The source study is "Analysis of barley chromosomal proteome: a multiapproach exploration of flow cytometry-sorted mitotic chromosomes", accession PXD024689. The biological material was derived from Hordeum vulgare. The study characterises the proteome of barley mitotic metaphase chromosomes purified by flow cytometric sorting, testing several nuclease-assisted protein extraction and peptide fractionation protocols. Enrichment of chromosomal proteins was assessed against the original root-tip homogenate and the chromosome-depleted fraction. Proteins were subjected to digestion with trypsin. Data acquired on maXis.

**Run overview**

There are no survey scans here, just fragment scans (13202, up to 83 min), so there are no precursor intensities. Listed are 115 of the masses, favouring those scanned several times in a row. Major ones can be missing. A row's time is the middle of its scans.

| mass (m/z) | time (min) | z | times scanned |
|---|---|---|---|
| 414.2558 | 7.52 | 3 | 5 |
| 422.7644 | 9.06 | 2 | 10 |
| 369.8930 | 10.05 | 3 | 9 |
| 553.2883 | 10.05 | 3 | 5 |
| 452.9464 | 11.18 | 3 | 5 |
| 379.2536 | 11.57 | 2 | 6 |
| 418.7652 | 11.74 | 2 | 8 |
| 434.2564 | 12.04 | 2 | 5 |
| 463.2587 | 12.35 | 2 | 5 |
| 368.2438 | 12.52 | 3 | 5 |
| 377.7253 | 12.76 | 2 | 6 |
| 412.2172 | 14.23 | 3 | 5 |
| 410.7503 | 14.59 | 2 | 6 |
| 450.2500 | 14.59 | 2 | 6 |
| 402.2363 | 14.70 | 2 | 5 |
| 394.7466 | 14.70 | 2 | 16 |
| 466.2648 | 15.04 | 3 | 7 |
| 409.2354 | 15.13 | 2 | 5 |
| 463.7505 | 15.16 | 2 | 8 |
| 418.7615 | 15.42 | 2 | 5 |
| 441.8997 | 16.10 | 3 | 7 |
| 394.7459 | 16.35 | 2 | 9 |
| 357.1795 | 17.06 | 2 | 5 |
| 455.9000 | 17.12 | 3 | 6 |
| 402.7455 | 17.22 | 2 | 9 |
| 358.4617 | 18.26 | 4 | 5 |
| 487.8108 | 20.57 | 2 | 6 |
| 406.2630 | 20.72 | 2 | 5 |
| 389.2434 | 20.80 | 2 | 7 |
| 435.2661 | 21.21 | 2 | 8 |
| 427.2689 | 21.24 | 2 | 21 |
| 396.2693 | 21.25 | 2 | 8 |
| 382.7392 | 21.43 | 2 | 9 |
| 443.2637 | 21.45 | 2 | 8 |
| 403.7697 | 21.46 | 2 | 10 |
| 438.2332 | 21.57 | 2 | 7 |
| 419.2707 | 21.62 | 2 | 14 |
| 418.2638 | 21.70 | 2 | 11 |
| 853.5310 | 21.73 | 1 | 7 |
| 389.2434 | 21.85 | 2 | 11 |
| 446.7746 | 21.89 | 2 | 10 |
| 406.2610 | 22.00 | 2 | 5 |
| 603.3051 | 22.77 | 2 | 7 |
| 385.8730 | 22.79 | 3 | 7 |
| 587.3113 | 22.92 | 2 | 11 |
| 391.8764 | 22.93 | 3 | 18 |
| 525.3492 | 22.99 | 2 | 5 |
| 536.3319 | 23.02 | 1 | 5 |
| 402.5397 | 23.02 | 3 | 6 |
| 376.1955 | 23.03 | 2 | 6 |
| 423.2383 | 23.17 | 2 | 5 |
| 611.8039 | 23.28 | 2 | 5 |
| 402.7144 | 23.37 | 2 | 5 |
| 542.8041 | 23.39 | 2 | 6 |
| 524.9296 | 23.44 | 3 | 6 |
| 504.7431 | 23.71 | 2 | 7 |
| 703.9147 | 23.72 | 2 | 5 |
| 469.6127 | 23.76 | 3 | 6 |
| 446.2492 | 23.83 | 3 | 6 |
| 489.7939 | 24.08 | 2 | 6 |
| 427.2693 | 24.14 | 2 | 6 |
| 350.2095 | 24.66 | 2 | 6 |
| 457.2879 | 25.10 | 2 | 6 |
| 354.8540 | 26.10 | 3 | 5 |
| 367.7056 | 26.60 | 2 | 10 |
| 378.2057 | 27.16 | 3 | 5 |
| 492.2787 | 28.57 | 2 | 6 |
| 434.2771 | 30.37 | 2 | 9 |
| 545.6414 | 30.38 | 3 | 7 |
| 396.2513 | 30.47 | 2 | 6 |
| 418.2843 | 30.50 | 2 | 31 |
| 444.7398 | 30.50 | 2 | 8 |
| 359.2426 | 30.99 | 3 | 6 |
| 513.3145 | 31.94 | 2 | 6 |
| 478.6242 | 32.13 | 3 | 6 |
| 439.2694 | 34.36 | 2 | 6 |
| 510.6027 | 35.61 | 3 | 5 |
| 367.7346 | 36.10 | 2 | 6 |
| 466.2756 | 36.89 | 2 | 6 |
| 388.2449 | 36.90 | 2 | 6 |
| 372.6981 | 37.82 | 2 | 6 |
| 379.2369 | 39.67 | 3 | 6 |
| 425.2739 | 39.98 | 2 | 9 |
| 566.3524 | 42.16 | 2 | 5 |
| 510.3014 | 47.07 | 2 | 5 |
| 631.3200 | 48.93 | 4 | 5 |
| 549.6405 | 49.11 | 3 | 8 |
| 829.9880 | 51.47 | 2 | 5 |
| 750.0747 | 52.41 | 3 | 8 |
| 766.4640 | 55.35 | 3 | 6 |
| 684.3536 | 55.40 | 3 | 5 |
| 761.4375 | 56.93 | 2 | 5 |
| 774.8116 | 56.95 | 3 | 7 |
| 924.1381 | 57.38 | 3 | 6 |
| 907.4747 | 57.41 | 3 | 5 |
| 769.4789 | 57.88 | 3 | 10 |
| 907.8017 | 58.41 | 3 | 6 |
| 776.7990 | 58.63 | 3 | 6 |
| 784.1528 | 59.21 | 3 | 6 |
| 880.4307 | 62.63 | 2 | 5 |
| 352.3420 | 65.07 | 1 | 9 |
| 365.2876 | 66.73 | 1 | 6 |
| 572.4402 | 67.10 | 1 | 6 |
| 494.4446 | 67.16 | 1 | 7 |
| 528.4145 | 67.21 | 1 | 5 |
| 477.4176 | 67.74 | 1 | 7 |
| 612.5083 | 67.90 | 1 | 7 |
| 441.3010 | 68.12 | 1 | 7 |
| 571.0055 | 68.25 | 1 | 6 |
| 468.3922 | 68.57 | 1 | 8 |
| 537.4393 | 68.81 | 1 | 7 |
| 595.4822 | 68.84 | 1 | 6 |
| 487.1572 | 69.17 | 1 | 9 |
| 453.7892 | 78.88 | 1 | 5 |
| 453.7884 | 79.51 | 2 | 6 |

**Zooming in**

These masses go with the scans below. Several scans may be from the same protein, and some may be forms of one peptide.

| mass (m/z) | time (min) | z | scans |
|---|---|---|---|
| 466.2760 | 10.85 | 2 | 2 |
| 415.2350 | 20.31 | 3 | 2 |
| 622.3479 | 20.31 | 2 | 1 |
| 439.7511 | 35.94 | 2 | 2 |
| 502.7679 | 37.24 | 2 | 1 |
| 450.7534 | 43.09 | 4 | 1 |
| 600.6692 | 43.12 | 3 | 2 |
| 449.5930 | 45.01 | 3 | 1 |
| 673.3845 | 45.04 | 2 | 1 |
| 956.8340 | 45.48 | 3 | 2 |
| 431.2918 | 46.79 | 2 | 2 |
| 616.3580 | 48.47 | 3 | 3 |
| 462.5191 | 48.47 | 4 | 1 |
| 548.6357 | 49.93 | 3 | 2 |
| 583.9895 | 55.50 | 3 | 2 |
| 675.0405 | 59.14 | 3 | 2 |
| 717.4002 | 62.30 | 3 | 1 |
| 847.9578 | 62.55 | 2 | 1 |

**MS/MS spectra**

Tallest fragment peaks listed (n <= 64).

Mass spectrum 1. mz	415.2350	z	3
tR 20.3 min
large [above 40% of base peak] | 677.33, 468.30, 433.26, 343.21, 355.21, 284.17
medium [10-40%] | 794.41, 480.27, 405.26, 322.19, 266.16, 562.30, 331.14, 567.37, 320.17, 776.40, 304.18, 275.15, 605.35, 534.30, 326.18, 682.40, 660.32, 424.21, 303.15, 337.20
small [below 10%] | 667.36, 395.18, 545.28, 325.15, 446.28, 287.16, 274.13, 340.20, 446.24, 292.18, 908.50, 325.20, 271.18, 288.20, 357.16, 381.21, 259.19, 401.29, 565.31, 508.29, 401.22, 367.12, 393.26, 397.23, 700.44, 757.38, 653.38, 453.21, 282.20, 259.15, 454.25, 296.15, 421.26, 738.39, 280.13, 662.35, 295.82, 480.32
Interpreted peaks:
| m/z | ion |
|---|---|
| 266.16 | y2-H2O |
| 284.17 | y2 |
| 292.18 | a2 |
| 303.15 | b2-NH3 |
| 320.17 | b2 |
| 322.19 | internal LAH |
| 337.20 | y3-H2O |
| 355.21 | y3 |
| 405.26 | a3 |
| 421.26 | internal VLAH |
| 433.26 | b3 |
| 454.25 | y8-NH3^2 |
| 468.30 | y4 |
| 545.28 | b4-NH3 |
| 562.30 | b4 |
| 567.37 | y5 |
| 677.33 | b5 |
| 682.40 | y6 |
| 776.40 | b6 |
| 794.41 | y7-NH3 |
Candidate sequences:
1. RYLEDVLAHK, probability 99%

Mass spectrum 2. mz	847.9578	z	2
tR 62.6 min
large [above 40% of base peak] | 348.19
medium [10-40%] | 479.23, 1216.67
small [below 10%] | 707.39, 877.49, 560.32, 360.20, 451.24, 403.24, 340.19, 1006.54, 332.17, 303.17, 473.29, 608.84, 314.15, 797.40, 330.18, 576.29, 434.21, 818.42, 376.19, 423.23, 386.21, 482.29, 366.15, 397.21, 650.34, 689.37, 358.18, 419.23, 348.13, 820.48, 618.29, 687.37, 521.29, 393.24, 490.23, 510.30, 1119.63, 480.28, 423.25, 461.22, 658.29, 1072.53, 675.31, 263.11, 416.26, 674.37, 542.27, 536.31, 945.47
Interpreted peaks:
| m/z | ion |
|---|---|
| 330.18 | b3-H2O |
| 340.19 | internal PIE |
| 348.19 | b3 |
| 360.20 | y3 |
| 397.21 | internal PIEG |
| 451.24 | a4 |
| 461.22 | b4-H2O |
| 473.29 | y4 |
| 479.23 | b4 |
| 560.32 | y5 |
| 576.29 | b5 |
| 608.84 | y11^2 |
| 689.37 | b6 |
| 707.39 | y6 |
| 818.42 | b7 |
| 877.49 | y8 |
| 1006.54 | y9 |
| 1119.63 | y10 |
| 1216.67 | y11 |
Candidate sequences:
1. SFLMPIEGIFSIQGR, probability 99%

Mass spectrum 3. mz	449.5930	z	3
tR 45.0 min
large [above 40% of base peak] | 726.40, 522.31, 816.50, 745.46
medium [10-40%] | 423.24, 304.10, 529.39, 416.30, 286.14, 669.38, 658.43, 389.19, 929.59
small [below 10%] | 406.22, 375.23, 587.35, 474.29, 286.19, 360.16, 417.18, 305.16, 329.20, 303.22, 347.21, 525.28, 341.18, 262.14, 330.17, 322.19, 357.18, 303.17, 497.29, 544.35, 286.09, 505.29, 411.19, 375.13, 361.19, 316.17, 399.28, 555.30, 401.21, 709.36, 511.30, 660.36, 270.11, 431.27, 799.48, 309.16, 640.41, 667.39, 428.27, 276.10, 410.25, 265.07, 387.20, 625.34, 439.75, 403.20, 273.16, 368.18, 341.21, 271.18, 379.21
Interpreted peaks:
| m/z | ion |
|---|---|
| 286.14 | b3 |
| 286.19 | y2-NH3 |
| 303.22 | y2 |
| 304.10 | internal GDM |
| 316.17 | internal MLA |
| 330.17 | internal SEI |
| 360.16 | internal DML |
| 389.19 | a4 |
| 399.28 | y3-NH3 |
| 401.21 | internal LASE |
| 416.30 | y3 |
| 417.18 | b4 |
| 522.31 | y9-NH3^2 |
| 529.39 | y4 |
| 658.43 | y5 |
| 745.46 | y6 |
| 799.48 | y7-NH3 |
| 816.50 | y7 |
| 929.59 | y8 |
Candidate sequences:
1. LGDMLASEILKR via the M+1 peak, probability 99%

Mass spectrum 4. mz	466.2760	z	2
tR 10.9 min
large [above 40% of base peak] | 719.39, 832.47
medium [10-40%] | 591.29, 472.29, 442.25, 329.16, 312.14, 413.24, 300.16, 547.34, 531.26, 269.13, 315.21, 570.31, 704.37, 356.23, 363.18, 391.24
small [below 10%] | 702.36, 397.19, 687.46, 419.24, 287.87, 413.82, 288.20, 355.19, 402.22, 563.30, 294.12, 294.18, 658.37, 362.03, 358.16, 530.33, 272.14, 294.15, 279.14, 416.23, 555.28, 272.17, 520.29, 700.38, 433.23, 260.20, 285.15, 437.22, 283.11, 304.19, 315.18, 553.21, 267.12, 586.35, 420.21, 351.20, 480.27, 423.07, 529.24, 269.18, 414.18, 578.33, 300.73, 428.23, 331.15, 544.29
Interpreted peaks:
| m/z | ion |
|---|---|
| 294.18 | y2 |
| 329.16 | internal GDR |
| 391.24 | y3 |
| 442.25 | internal LGDR |
| 547.34 | y4 |
| 702.36 | y6-NH3 |
| 719.39 | y6 |
| 832.47 | y7 |
Candidate sequences:
1. VLGDRPFK, probability 99%

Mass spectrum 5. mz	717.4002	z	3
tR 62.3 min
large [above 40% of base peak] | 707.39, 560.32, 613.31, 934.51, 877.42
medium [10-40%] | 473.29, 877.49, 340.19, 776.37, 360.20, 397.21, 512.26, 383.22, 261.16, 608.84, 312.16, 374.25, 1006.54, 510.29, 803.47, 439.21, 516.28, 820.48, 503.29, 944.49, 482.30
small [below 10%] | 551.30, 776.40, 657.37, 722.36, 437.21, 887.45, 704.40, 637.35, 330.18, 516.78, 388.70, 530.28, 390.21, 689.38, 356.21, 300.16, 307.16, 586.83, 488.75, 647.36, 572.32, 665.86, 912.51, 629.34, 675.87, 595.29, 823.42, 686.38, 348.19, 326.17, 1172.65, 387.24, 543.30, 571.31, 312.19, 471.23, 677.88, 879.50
Against scan 2, this peptide measures about 455.28 Da heavier. Shared peaks include scan 2's y3, y4, y5, y6, y8, y9 and y11^2. Shifted by that mass: that scan's b3 to 803.47 (b7 here), b4 to 934.51 (b8 here).
Interpreted peaks:
| m/z | ion |
|---|---|
| 261.16 | internal FL |
| 300.16 | internal IEG |
| 330.18 | internal SFL-H2O |
| 340.19 | internal PIE |
| 348.19 | internal SFL |
| 360.20 | y3 |
| 397.21 | internal PIEG |
| 471.23 | internal MPIE |
| 473.29 | y4 |
| 510.29 | internal PIEGI |
| 516.28 | b9^2 |
| 560.32 | y5 |
| 608.84 | y11^2 |
| 637.35 | b11^2 |
| 657.37 | internal PIEGIF |
| 665.86 | b12^2 |
| 689.38 | y6-H2O |
| 707.39 | y6 |
| 803.47 | b7 |
| 820.48 | y7 |
| 877.49 | y8 |
| 934.51 | b8 |
| 1006.54 | y9 |
Candidate sequences:
1. VLDKSFLMPIEGIFSIQGR, probability 99%

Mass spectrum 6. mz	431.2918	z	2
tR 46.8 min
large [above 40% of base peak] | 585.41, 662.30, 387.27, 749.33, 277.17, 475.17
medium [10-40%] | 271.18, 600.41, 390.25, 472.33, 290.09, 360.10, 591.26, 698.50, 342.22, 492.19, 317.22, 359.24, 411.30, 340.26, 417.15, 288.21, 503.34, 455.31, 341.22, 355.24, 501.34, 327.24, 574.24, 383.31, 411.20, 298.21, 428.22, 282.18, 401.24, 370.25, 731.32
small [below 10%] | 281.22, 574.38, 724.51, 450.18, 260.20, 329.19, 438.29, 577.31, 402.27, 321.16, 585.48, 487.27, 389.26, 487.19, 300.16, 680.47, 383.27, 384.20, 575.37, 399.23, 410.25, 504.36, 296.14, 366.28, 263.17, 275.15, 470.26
Interpreted peaks: -
Candidate sequences: no reliable match

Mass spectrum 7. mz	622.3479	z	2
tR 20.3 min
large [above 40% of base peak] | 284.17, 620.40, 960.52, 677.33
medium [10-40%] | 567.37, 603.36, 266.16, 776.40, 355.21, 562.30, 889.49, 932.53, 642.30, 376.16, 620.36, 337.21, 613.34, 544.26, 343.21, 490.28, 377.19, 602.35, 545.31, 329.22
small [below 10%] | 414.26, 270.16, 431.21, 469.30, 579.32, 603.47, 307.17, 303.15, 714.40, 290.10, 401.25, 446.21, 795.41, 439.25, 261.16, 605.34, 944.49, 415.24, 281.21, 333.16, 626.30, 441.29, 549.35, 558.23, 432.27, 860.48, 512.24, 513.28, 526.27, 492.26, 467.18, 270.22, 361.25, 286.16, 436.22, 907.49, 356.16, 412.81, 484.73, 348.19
The same neutral mass as scan 1, at another charge and at about the same time. The peaks in common include that scan's b4, b5, b6, y2, y3 and y5.
Interpreted peaks:
| m/z | ion |
|---|---|
| 266.16 | y2-H2O |
| 284.17 | y2 |
| 303.15 | b2-NH3 |
| 355.21 | y3 |
| 562.30 | b4 |
| 567.37 | y5 |
| 613.34 | precursor-H2O^2 |
| 677.33 | b5 |
| 776.40 | b6 |
| 889.49 | b7 |
| 907.49 | y8-NH3 |
| 932.53 | a8 |
| 960.52 | b8 |
Candidate sequences:
1. RYLEDVLAHK, probability 99%

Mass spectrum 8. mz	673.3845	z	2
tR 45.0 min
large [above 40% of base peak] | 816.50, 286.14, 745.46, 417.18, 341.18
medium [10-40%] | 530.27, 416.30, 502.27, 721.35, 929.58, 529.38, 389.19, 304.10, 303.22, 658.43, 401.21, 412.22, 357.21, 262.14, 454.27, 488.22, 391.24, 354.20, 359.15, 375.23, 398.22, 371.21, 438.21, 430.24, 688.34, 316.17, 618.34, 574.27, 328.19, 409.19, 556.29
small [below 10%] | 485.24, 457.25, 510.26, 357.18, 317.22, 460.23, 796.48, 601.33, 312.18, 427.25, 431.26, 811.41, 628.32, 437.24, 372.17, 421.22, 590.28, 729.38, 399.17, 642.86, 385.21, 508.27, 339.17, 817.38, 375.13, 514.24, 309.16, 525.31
Interpreted peaks:
| m/z | ion |
|---|---|
| 286.14 | b3 |
| 303.22 | y2 |
| 304.10 | internal GDM |
| 316.17 | internal MLA |
| 389.19 | a4 |
| 399.17 | b4-H2O |
| 416.30 | y3 |
| 417.18 | b4 |
| 502.27 | a5 |
| 529.38 | y4 |
| 530.27 | b5 |
| 658.43 | y5 |
| 688.34 | b7 |
| 745.46 | y6 |
| 816.50 | y7 |
| 817.38 | b8 |
| 929.58 | y8 |
Candidate sequences:
1. LGDMLASEILKR, probability 99%

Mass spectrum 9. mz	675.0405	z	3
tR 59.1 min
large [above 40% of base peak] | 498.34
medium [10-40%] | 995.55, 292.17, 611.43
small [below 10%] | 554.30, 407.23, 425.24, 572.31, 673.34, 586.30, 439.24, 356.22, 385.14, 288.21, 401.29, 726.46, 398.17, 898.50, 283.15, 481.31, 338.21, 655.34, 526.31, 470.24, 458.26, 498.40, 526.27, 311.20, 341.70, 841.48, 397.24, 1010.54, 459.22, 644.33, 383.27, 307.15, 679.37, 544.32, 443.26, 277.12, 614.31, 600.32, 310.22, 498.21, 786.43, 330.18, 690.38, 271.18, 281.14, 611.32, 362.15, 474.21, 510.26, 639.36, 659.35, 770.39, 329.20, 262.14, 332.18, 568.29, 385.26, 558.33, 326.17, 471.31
Interpreted peaks:
| m/z | ion |
|---|---|
| 271.18 | y2-NH3 |
| 288.21 | y2 |
| 292.17 | internal YK |
| 326.17 | internal DIP |
| 338.21 | b3-H2O |
| 356.22 | b3 |
| 385.14 | internal PGDD |
| 398.17 | internal SFY |
| 401.29 | y3 |
| 425.24 | b4-H2O |
| 439.24 | internal FYK |
| 443.26 | b4 |
| 481.31 | y4-NH3 |
| 498.34 | y4 |
| 526.27 | internal SFYK |
| 554.30 | b9-H2O^2 |
| 572.31 | b5-H2O |
| 586.30 | internal FYKF |
| 611.43 | y5 |
| 726.46 | y6 |
| 841.48 | y7 |
| 898.50 | y8 |
| 995.55 | y9 |
| 1010.54 | b8-H2O |
Candidate sequences:
1. ELLSFYKFPGDDIPIIR, probability 99%

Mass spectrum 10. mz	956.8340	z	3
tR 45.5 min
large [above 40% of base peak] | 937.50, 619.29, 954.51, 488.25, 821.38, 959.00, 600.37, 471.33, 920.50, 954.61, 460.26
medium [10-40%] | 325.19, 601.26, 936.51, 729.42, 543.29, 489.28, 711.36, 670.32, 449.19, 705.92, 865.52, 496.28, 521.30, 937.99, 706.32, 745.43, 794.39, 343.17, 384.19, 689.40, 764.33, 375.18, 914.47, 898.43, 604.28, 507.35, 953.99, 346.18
Interpreted peaks:
| m/z | ion |
|---|---|
| 325.19 | b3 |
| 460.26 | a4 |
| 471.33 | y4 |
| 488.25 | b4 |
| 600.37 | y5 |
| 619.29 | b5 |
| 706.32 | b6 |
| 729.42 | y6 |
Candidate sequences:
1. INPYMSNPC(+57.02)HIELILSEKEEPVKK, probability 90%

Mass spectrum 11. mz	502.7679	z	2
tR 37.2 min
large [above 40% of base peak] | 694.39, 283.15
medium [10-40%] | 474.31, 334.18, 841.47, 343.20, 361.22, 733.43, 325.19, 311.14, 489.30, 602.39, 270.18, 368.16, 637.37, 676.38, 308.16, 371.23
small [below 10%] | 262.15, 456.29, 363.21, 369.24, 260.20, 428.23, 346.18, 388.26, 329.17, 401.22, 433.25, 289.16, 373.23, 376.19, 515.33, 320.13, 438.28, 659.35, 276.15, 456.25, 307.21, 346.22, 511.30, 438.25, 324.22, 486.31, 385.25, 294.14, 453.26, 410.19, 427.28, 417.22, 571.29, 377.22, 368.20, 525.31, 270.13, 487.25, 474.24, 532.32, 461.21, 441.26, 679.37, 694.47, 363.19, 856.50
Interpreted peaks:
| m/z | ion |
|---|---|
| 262.15 | y2 |
| 283.15 | a2 |
| 311.14 | b2 |
| 334.18 | internal GYL |
| 361.22 | y3 |
| 368.16 | b3 |
| 433.25 | internal GYLV |
| 456.29 | y4-H2O |
| 474.31 | y4 |
| 637.37 | y5 |
| 676.38 | y6-H2O |
| 694.39 | y6 |
| 841.47 | y7 |
Candidate sequences:
1. YFGYLVSR, probability 99%

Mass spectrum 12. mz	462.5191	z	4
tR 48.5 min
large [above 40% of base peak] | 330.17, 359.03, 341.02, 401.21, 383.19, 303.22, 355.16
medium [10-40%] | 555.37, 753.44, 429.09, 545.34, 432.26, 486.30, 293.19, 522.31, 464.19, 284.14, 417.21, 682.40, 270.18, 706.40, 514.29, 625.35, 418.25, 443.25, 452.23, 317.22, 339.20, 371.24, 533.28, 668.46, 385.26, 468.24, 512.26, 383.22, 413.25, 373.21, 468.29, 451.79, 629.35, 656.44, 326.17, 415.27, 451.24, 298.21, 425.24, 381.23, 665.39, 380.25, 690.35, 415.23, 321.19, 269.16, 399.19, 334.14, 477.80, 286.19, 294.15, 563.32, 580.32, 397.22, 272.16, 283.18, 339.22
Interpreted peaks:
| m/z | ion |
|---|---|
| 272.16 | b3 |
| 286.19 | y2-NH3 |
| 303.22 | y2 |
| 330.17 | internal ISE |
| 339.20 | internal IPQ |
| 355.16 | internal PQE |
| 383.19 | b4-H2O |
| 401.21 | b4 |
| 415.23 | y3-NH3 |
| 432.26 | y3 |
| 443.25 | internal ISEL |
| 468.24 | internal IPQE |
| 486.30 | a5 |
| 514.29 | b5 |
| 545.34 | y4 |
| 682.40 | y5 |
| 753.44 | y6 |
Candidate sequences:
1. AISELIPQEIAHIEKR, probability 99%

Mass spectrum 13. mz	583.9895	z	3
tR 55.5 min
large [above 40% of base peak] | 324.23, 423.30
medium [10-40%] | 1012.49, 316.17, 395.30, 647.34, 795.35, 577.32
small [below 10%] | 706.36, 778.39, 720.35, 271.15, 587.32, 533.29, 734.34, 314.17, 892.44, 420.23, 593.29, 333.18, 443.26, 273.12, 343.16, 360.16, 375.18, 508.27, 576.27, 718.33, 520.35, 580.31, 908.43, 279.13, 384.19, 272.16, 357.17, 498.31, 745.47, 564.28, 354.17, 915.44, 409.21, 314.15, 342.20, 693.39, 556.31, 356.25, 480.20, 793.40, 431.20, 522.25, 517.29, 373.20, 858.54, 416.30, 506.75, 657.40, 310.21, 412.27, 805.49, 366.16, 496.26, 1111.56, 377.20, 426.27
Interpreted peaks:
| m/z | ion |
|---|---|
| 310.21 | internal LVP |
| 316.17 | b3 |
| 324.23 | internal IPL |
| 333.18 | y3 |
| 366.16 | internal PHM |
| 423.30 | internal PLLV |
| 480.20 | internal PHMN |
| 506.75 | y9^2 |
| 533.29 | y5 |
| 593.29 | internal PHMNL |
| 647.34 | y6 |
| 778.39 | y7 |
| 793.40 | b15-H2O^2 |
| 915.44 | y8 |
| 1012.49 | y9 |
| 1111.56 | y10 |
Candidate sequences:
1. MAIPLLVPHMNLSDAK, probability 99%

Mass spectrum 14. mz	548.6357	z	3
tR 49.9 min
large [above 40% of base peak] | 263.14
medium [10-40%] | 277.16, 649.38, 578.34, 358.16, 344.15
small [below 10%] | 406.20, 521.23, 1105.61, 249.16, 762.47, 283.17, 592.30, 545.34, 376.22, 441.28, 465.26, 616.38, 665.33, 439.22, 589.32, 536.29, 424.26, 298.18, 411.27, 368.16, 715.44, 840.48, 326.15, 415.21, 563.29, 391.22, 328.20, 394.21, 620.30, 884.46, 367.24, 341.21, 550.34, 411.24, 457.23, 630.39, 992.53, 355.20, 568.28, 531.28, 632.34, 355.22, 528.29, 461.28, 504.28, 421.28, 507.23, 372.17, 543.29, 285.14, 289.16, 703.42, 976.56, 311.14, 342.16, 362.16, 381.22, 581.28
Interpreted peaks:
| m/z | ion |
|---|---|
| 249.16 | a2 |
| 263.14 | y2 |
| 277.16 | b2 |
| 344.15 | internal EDV |
| 376.22 | y3 |
| 406.20 | b3 |
| 457.23 | internal LEDV |
| 521.23 | b4 |
| 592.30 | a5 |
| 620.30 | b5 |
| 703.42 | y6 |
| 840.48 | y7 |
Candidate sequences:
1. YLEDVLAHKQAIPF, probability 99%

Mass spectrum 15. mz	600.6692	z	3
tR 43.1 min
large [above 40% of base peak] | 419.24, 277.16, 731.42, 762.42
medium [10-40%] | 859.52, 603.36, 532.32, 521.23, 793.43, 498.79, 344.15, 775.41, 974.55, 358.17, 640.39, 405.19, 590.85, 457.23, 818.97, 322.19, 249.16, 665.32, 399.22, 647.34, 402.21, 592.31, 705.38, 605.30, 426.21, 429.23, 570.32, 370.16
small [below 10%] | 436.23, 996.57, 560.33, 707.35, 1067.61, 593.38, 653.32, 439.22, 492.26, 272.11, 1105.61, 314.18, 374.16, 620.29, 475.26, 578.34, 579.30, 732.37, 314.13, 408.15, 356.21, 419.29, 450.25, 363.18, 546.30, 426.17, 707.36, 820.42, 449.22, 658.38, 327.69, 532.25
Compared with scan 14, this peptide measures about 156.10 Da heavier. Recurring here: scan 14's b2, b4 and b5. Shifted by that mass: scan 14's y2 to 419.24 (y3 here), y3 to 532.32 (y4 here), y6 to 859.52 (y7 here), y7 to 996.57 (y8 here).
Interpreted peaks:
| m/z | ion |
|---|---|
| 249.16 | a2 |
| 277.16 | b2 |
| 322.19 | y2 |
| 344.15 | internal EDV |
| 399.22 | internal DVLA |
| 402.21 | y3-NH3 |
| 419.24 | y3 |
| 457.23 | internal LEDV |
| 498.79 | y8^2 |
| 521.23 | b4 |
| 532.32 | y4 |
| 590.85 | y10^2 |
| 603.36 | y5 |
| 620.29 | b5 |
| 640.39 | y11^2 |
| 731.42 | y6 |
| 762.42 | y13^2 |
| 818.97 | y14^2 |
| 859.52 | y7 |
| 996.57 | y8 |
| 1067.61 | y9 |
Candidate sequences:
1. YLEDVLAHKQAIPFR, probability 99%

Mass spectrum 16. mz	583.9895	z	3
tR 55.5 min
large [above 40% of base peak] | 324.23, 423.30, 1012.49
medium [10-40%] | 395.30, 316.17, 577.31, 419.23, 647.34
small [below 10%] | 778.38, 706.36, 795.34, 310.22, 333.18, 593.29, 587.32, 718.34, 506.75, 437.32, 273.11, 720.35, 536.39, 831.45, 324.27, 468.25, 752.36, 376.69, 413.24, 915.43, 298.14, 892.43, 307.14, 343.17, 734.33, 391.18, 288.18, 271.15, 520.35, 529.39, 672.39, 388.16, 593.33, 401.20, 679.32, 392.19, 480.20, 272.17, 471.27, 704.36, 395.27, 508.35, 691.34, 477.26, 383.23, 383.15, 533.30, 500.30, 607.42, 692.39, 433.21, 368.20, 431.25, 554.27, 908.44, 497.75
The same precursor as scan 13 and at about the same time. The peaks in common include that scan's b3, y3, y5, y6, y7, y8, y9 and y9^2.
Interpreted peaks:
| m/z | ion |
|---|---|
| 288.18 | a3 |
| 310.22 | internal LVP |
| 316.17 | b3 |
| 324.23 | internal IPL |
| 333.18 | y3 |
| 395.27 | internal AIPL |
| 423.30 | internal PLLV |
| 480.20 | internal PHMN |
| 506.75 | y9^2 |
| 520.35 | internal PLLVP |
| 533.30 | y5 |
| 593.29 | internal PHMNL |
| 647.34 | y6 |
| 778.38 | y7 |
| 915.43 | y8 |
| 1012.49 | y9 |
Candidate sequences:
1. MAIPLLVPHMNLSDAK, probability 90%

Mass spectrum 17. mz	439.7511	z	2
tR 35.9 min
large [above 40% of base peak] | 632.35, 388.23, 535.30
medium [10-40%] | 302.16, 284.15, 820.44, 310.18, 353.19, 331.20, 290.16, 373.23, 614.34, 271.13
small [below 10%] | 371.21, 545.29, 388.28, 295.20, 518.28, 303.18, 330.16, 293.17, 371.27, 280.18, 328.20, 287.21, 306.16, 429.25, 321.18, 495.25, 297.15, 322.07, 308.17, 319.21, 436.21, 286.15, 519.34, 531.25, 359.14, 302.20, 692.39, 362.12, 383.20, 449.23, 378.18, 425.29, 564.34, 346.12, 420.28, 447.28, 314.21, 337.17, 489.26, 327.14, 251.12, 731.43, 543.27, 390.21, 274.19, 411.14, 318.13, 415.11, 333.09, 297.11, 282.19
Interpreted peaks:
| m/z | ion |
|---|---|
| 308.17 | y6-NH3^2 |
| 371.21 | y4-NH3 |
| 388.23 | y4 |
| 518.28 | y5-NH3 |
| 535.30 | y5 |
| 632.35 | y6 |
| 731.43 | y7 |
Candidate sequences:
1. FVPFGVGR, probability 99%

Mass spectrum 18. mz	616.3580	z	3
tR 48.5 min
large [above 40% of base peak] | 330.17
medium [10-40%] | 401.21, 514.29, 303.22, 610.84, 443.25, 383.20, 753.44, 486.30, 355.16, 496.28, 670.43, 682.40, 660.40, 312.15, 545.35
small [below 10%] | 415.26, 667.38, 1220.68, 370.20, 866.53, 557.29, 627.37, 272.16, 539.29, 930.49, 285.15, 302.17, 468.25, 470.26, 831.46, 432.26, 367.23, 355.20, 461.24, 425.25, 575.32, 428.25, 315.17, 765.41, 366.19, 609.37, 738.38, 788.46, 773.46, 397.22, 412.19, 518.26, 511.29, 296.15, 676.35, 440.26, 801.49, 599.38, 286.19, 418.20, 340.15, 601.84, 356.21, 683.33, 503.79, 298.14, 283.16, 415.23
Same neutral mass as scan 12, in a different charge state and at about the same time. The peaks in common include scan 12's b3, b4, b5, y2, y3, y4, y5 and y6.
Interpreted peaks:
| m/z | ion |
|---|---|
| 272.16 | b3 |
| 286.19 | y2-NH3 |
| 303.22 | y2 |
| 330.17 | internal ISE |
| 355.16 | internal PQE |
| 383.20 | b4-H2O |
| 401.21 | b4 |
| 415.23 | y3-NH3 |
| 425.25 | y7-NH3^2 |
| 432.26 | y3 |
| 443.25 | internal ISEL |
| 486.30 | a5 |
| 496.28 | b5-H2O |
| 514.29 | b5 |
| 539.29 | internal PQEIA |
| 545.35 | y4 |
| 599.38 | a6 |
| 601.84 | y10-H2O^2 |
| 609.37 | b6-H2O |
| 610.84 | y10^2 |
| 627.37 | b6 |
| 667.38 | y11^2 |
| 676.35 | internal PQEIAH |
| 682.40 | y5 |
| 753.44 | y6 |
| 866.53 | y7 |
| 1220.68 | y10 |
Candidate sequences:
1. AISELIPQEIAHIEKR, probability 99%

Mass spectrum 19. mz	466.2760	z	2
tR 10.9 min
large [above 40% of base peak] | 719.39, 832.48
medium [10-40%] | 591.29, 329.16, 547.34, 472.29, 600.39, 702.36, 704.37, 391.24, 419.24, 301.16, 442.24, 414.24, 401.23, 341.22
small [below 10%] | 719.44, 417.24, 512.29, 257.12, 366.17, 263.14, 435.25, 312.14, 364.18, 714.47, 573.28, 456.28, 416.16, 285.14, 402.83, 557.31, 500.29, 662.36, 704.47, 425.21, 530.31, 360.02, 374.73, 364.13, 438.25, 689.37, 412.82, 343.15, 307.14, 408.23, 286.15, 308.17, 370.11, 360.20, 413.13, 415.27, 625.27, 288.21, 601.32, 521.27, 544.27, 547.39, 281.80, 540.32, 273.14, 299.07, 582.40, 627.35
The same precursor as scan 4 and at about the same time. Recurring here: that scan's y3, y4, y6 and y7.
Interpreted peaks:
| m/z | ion |
|---|---|
| 329.16 | internal GDR |
| 360.20 | y6^2 |
| 391.24 | y3 |
| 401.23 | internal RPF |
| 408.23 | y7-NH3^2 |
| 442.24 | internal LGDR |
| 530.31 | y4-NH3 |
| 547.34 | y4 |
| 662.36 | y5 |
| 702.36 | y6-NH3 |
| 719.39 | y6 |
| 832.48 | y7 |
Candidate sequences:
1. VLGDRPFK, probability 99%

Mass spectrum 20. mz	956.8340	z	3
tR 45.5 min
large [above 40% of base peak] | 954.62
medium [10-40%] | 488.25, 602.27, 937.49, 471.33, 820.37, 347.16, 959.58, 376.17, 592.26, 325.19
The same precursor as scan 10 and at about the same time. The peaks in common include that scan's b3, b4 and y4.
Interpreted peaks:
| m/z | ion |
|---|---|
| 325.19 | b3 |
| 471.33 | y4 |
| 488.25 | b4 |
| 602.27 | b5-NH3 |
| 820.37 | b7 |
Candidate sequences:
1. INPYMSNPC(+57.02)HIELILSEKEEPVKK, probability 60%

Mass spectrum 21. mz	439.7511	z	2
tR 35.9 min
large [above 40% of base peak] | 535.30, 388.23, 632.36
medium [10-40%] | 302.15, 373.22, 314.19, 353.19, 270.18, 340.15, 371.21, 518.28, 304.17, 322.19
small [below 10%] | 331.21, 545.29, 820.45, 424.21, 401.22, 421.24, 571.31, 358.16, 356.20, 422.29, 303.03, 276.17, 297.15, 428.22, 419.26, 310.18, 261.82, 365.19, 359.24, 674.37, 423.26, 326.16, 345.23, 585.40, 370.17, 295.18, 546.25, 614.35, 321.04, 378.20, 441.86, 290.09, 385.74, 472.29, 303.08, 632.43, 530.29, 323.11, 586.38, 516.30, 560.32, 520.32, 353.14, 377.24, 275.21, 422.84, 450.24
Same precursor as scan 17 and at about the same time. The peaks in common include that scan's y4, y5 and y6.
Interpreted peaks:
| m/z | ion |
|---|---|
| 302.15 | internal PFG |
| 314.19 | y3-NH3 |
| 331.21 | y3 |
| 371.21 | y4-NH3 |
| 388.23 | y4 |
| 518.28 | y5-NH3 |
| 535.30 | y5 |
| 632.36 | y6 |
Candidate sequences:
1. FVPFGVGR, probability 90%

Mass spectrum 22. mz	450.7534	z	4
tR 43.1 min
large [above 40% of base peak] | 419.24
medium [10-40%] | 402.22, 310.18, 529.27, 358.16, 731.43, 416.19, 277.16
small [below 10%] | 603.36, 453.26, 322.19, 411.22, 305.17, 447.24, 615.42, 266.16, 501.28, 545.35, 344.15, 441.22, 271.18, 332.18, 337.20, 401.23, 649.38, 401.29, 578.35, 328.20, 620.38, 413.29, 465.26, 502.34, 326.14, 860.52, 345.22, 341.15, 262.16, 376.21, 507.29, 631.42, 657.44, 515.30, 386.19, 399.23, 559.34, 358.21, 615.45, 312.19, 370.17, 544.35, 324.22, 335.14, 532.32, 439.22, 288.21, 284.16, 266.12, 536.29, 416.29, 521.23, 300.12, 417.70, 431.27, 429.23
Same neutral mass as scan 15, in a different charge state and at about the same time. The peaks in common include scan 15's b2, b4, y2, y3, y4, y5 and y6.
Interpreted peaks:
| m/z | ion |
|---|---|
| 277.16 | b2 |
| 305.17 | y2-NH3 |
| 322.19 | y2 |
| 326.14 | internal EDV-H2O |
| 328.20 | internal KQA |
| 337.20 | internal AHK |
| 344.15 | internal EDV |
| 358.16 | internal LED |
| 401.23 | y3-H2O |
| 402.22 | y3-NH3 |
| 419.24 | y3 |
| 465.26 | internal AHKQ |
| 515.30 | y4-NH3 |
| 521.23 | b4 |
| 532.32 | y4 |
| 603.36 | y5 |
| 731.43 | y6 |
Candidate sequences:
1. YLEDVLAHKQAIPFR, probability 99%

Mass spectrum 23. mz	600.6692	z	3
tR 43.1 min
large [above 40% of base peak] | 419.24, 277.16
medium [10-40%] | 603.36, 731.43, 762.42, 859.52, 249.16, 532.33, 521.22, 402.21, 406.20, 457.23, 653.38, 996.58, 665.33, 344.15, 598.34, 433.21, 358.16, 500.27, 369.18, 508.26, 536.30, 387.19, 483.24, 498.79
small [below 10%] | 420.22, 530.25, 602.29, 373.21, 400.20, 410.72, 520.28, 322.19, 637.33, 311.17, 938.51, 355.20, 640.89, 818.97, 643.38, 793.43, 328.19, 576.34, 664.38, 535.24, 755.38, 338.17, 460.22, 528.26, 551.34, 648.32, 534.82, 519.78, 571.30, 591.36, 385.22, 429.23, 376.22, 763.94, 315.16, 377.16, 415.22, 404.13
Same precursor as scan 15 and at about the same time. The peaks in common include that scan's y4, y5, y6, y7, y8, y8^2, y13^2 and y14^2.
Interpreted peaks:
| m/z | ion |
|---|---|
| 249.16 | a2 |
| 277.16 | b2 |
| 322.19 | y2 |
| 344.15 | internal EDV |
| 358.16 | internal LED |
| 402.21 | y3-NH3 |
| 406.20 | b3 |
| 419.24 | y3 |
| 457.23 | internal LEDV |
| 498.79 | y8^2 |
| 521.22 | b4 |
| 532.33 | y4 |
| 602.29 | b5-H2O |
| 603.36 | y5 |
| 731.43 | y6 |
| 762.42 | y13^2 |
| 818.97 | y14^2 |
| 859.52 | y7 |
| 996.58 | y8 |
Candidate sequences:
1. YLEDVLAHKQAIPFR, probability 99%

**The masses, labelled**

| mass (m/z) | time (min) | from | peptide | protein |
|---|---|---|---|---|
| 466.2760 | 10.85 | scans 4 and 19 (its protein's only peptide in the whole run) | VLGDRPFK | AAA+ ATPase domain-containing protein (A0A8I6X850) (rests on one peptide) |
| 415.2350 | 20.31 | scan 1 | RYLEDVLAHK | Large ribosomal subunit protein uL22y (P35267) |
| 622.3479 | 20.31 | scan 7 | RYLEDVLAHK | Large ribosomal subunit protein uL22y (P35267) |
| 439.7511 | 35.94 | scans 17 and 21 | FVPFGVGR | Cytochrome P450 73A33 (F2DPG1) |
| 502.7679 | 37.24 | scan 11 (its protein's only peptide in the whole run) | YFGYLVSR | UDP-arabinopyranose mutase (F2D1H6) (rests on one peptide) |
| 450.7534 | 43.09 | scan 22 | YLEDVLAHKQAIPFR | Large ribosomal subunit protein uL22y (P35267) |
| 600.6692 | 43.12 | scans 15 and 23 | YLEDVLAHKQAIPFR | Large ribosomal subunit protein uL22y (P35267) |
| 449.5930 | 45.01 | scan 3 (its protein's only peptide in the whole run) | LGDMLASEILKR via the M+1 peak | C3H1-type domain-containing protein (A0A8I6Y9F9) (rests on one peptide) |
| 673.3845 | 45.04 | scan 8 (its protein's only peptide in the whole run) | LGDMLASEILKR | C3H1-type domain-containing protein (A0A8I6Y9F9) (rests on one peptide) |
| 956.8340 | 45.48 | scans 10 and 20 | INPYMSNPC(+57.02)HIELILSEKEEPVKK | Large ribosomal subunit protein uL22y (P35267) |
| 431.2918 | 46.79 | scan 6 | not assigned | - |
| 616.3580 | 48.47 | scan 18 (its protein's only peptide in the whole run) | AISELIPQEIAHIEKR | Clathrin light chain (A0A8I6Z7P9) (rests on one peptide) |
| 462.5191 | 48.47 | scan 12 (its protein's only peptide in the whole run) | AISELIPQEIAHIEKR | Clathrin light chain (A0A8I6Z7P9) (rests on one peptide) |
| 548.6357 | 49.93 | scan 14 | YLEDVLAHKQAIPF | Large ribosomal subunit protein uL22y (P35267) |
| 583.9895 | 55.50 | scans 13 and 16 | MAIPLLVPHMNLSDAK | Cytochrome P450 73A33 (F2DPG1) |
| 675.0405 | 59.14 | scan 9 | ELLSFYKFPGDDIPIIR | Elongation factor Tu (F2DXB7) |
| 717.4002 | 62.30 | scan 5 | VLDKSFLMPIEGIFSIQGR | Elongation factor Tu (F2DXB7) |
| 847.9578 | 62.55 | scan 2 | SFLMPIEGIFSIQGR | Elongation factor Tu (F2DXB7) |

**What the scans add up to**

- Scans 1, 7, 10, 14, 15, 22 and 23: 4 peptides of Large ribosomal subunit protein uL22y (P35267). These scans cover residues 46-61 and 137-160 of its 172 residues. Scan 20 may belong here too.
- Scans 2, 5 and 9: 3 peptides of Elongation factor Tu (LOC123395138, F2DXB7). These scans cover residues 210-226 and 262-280 of its 452 residues.
- Scans 13, 16, 17 and 21: 2 peptides of Cytochrome P450 73A33 (F2DPG1). These scans cover residues 365-380 and 433-440 of its 501 residues.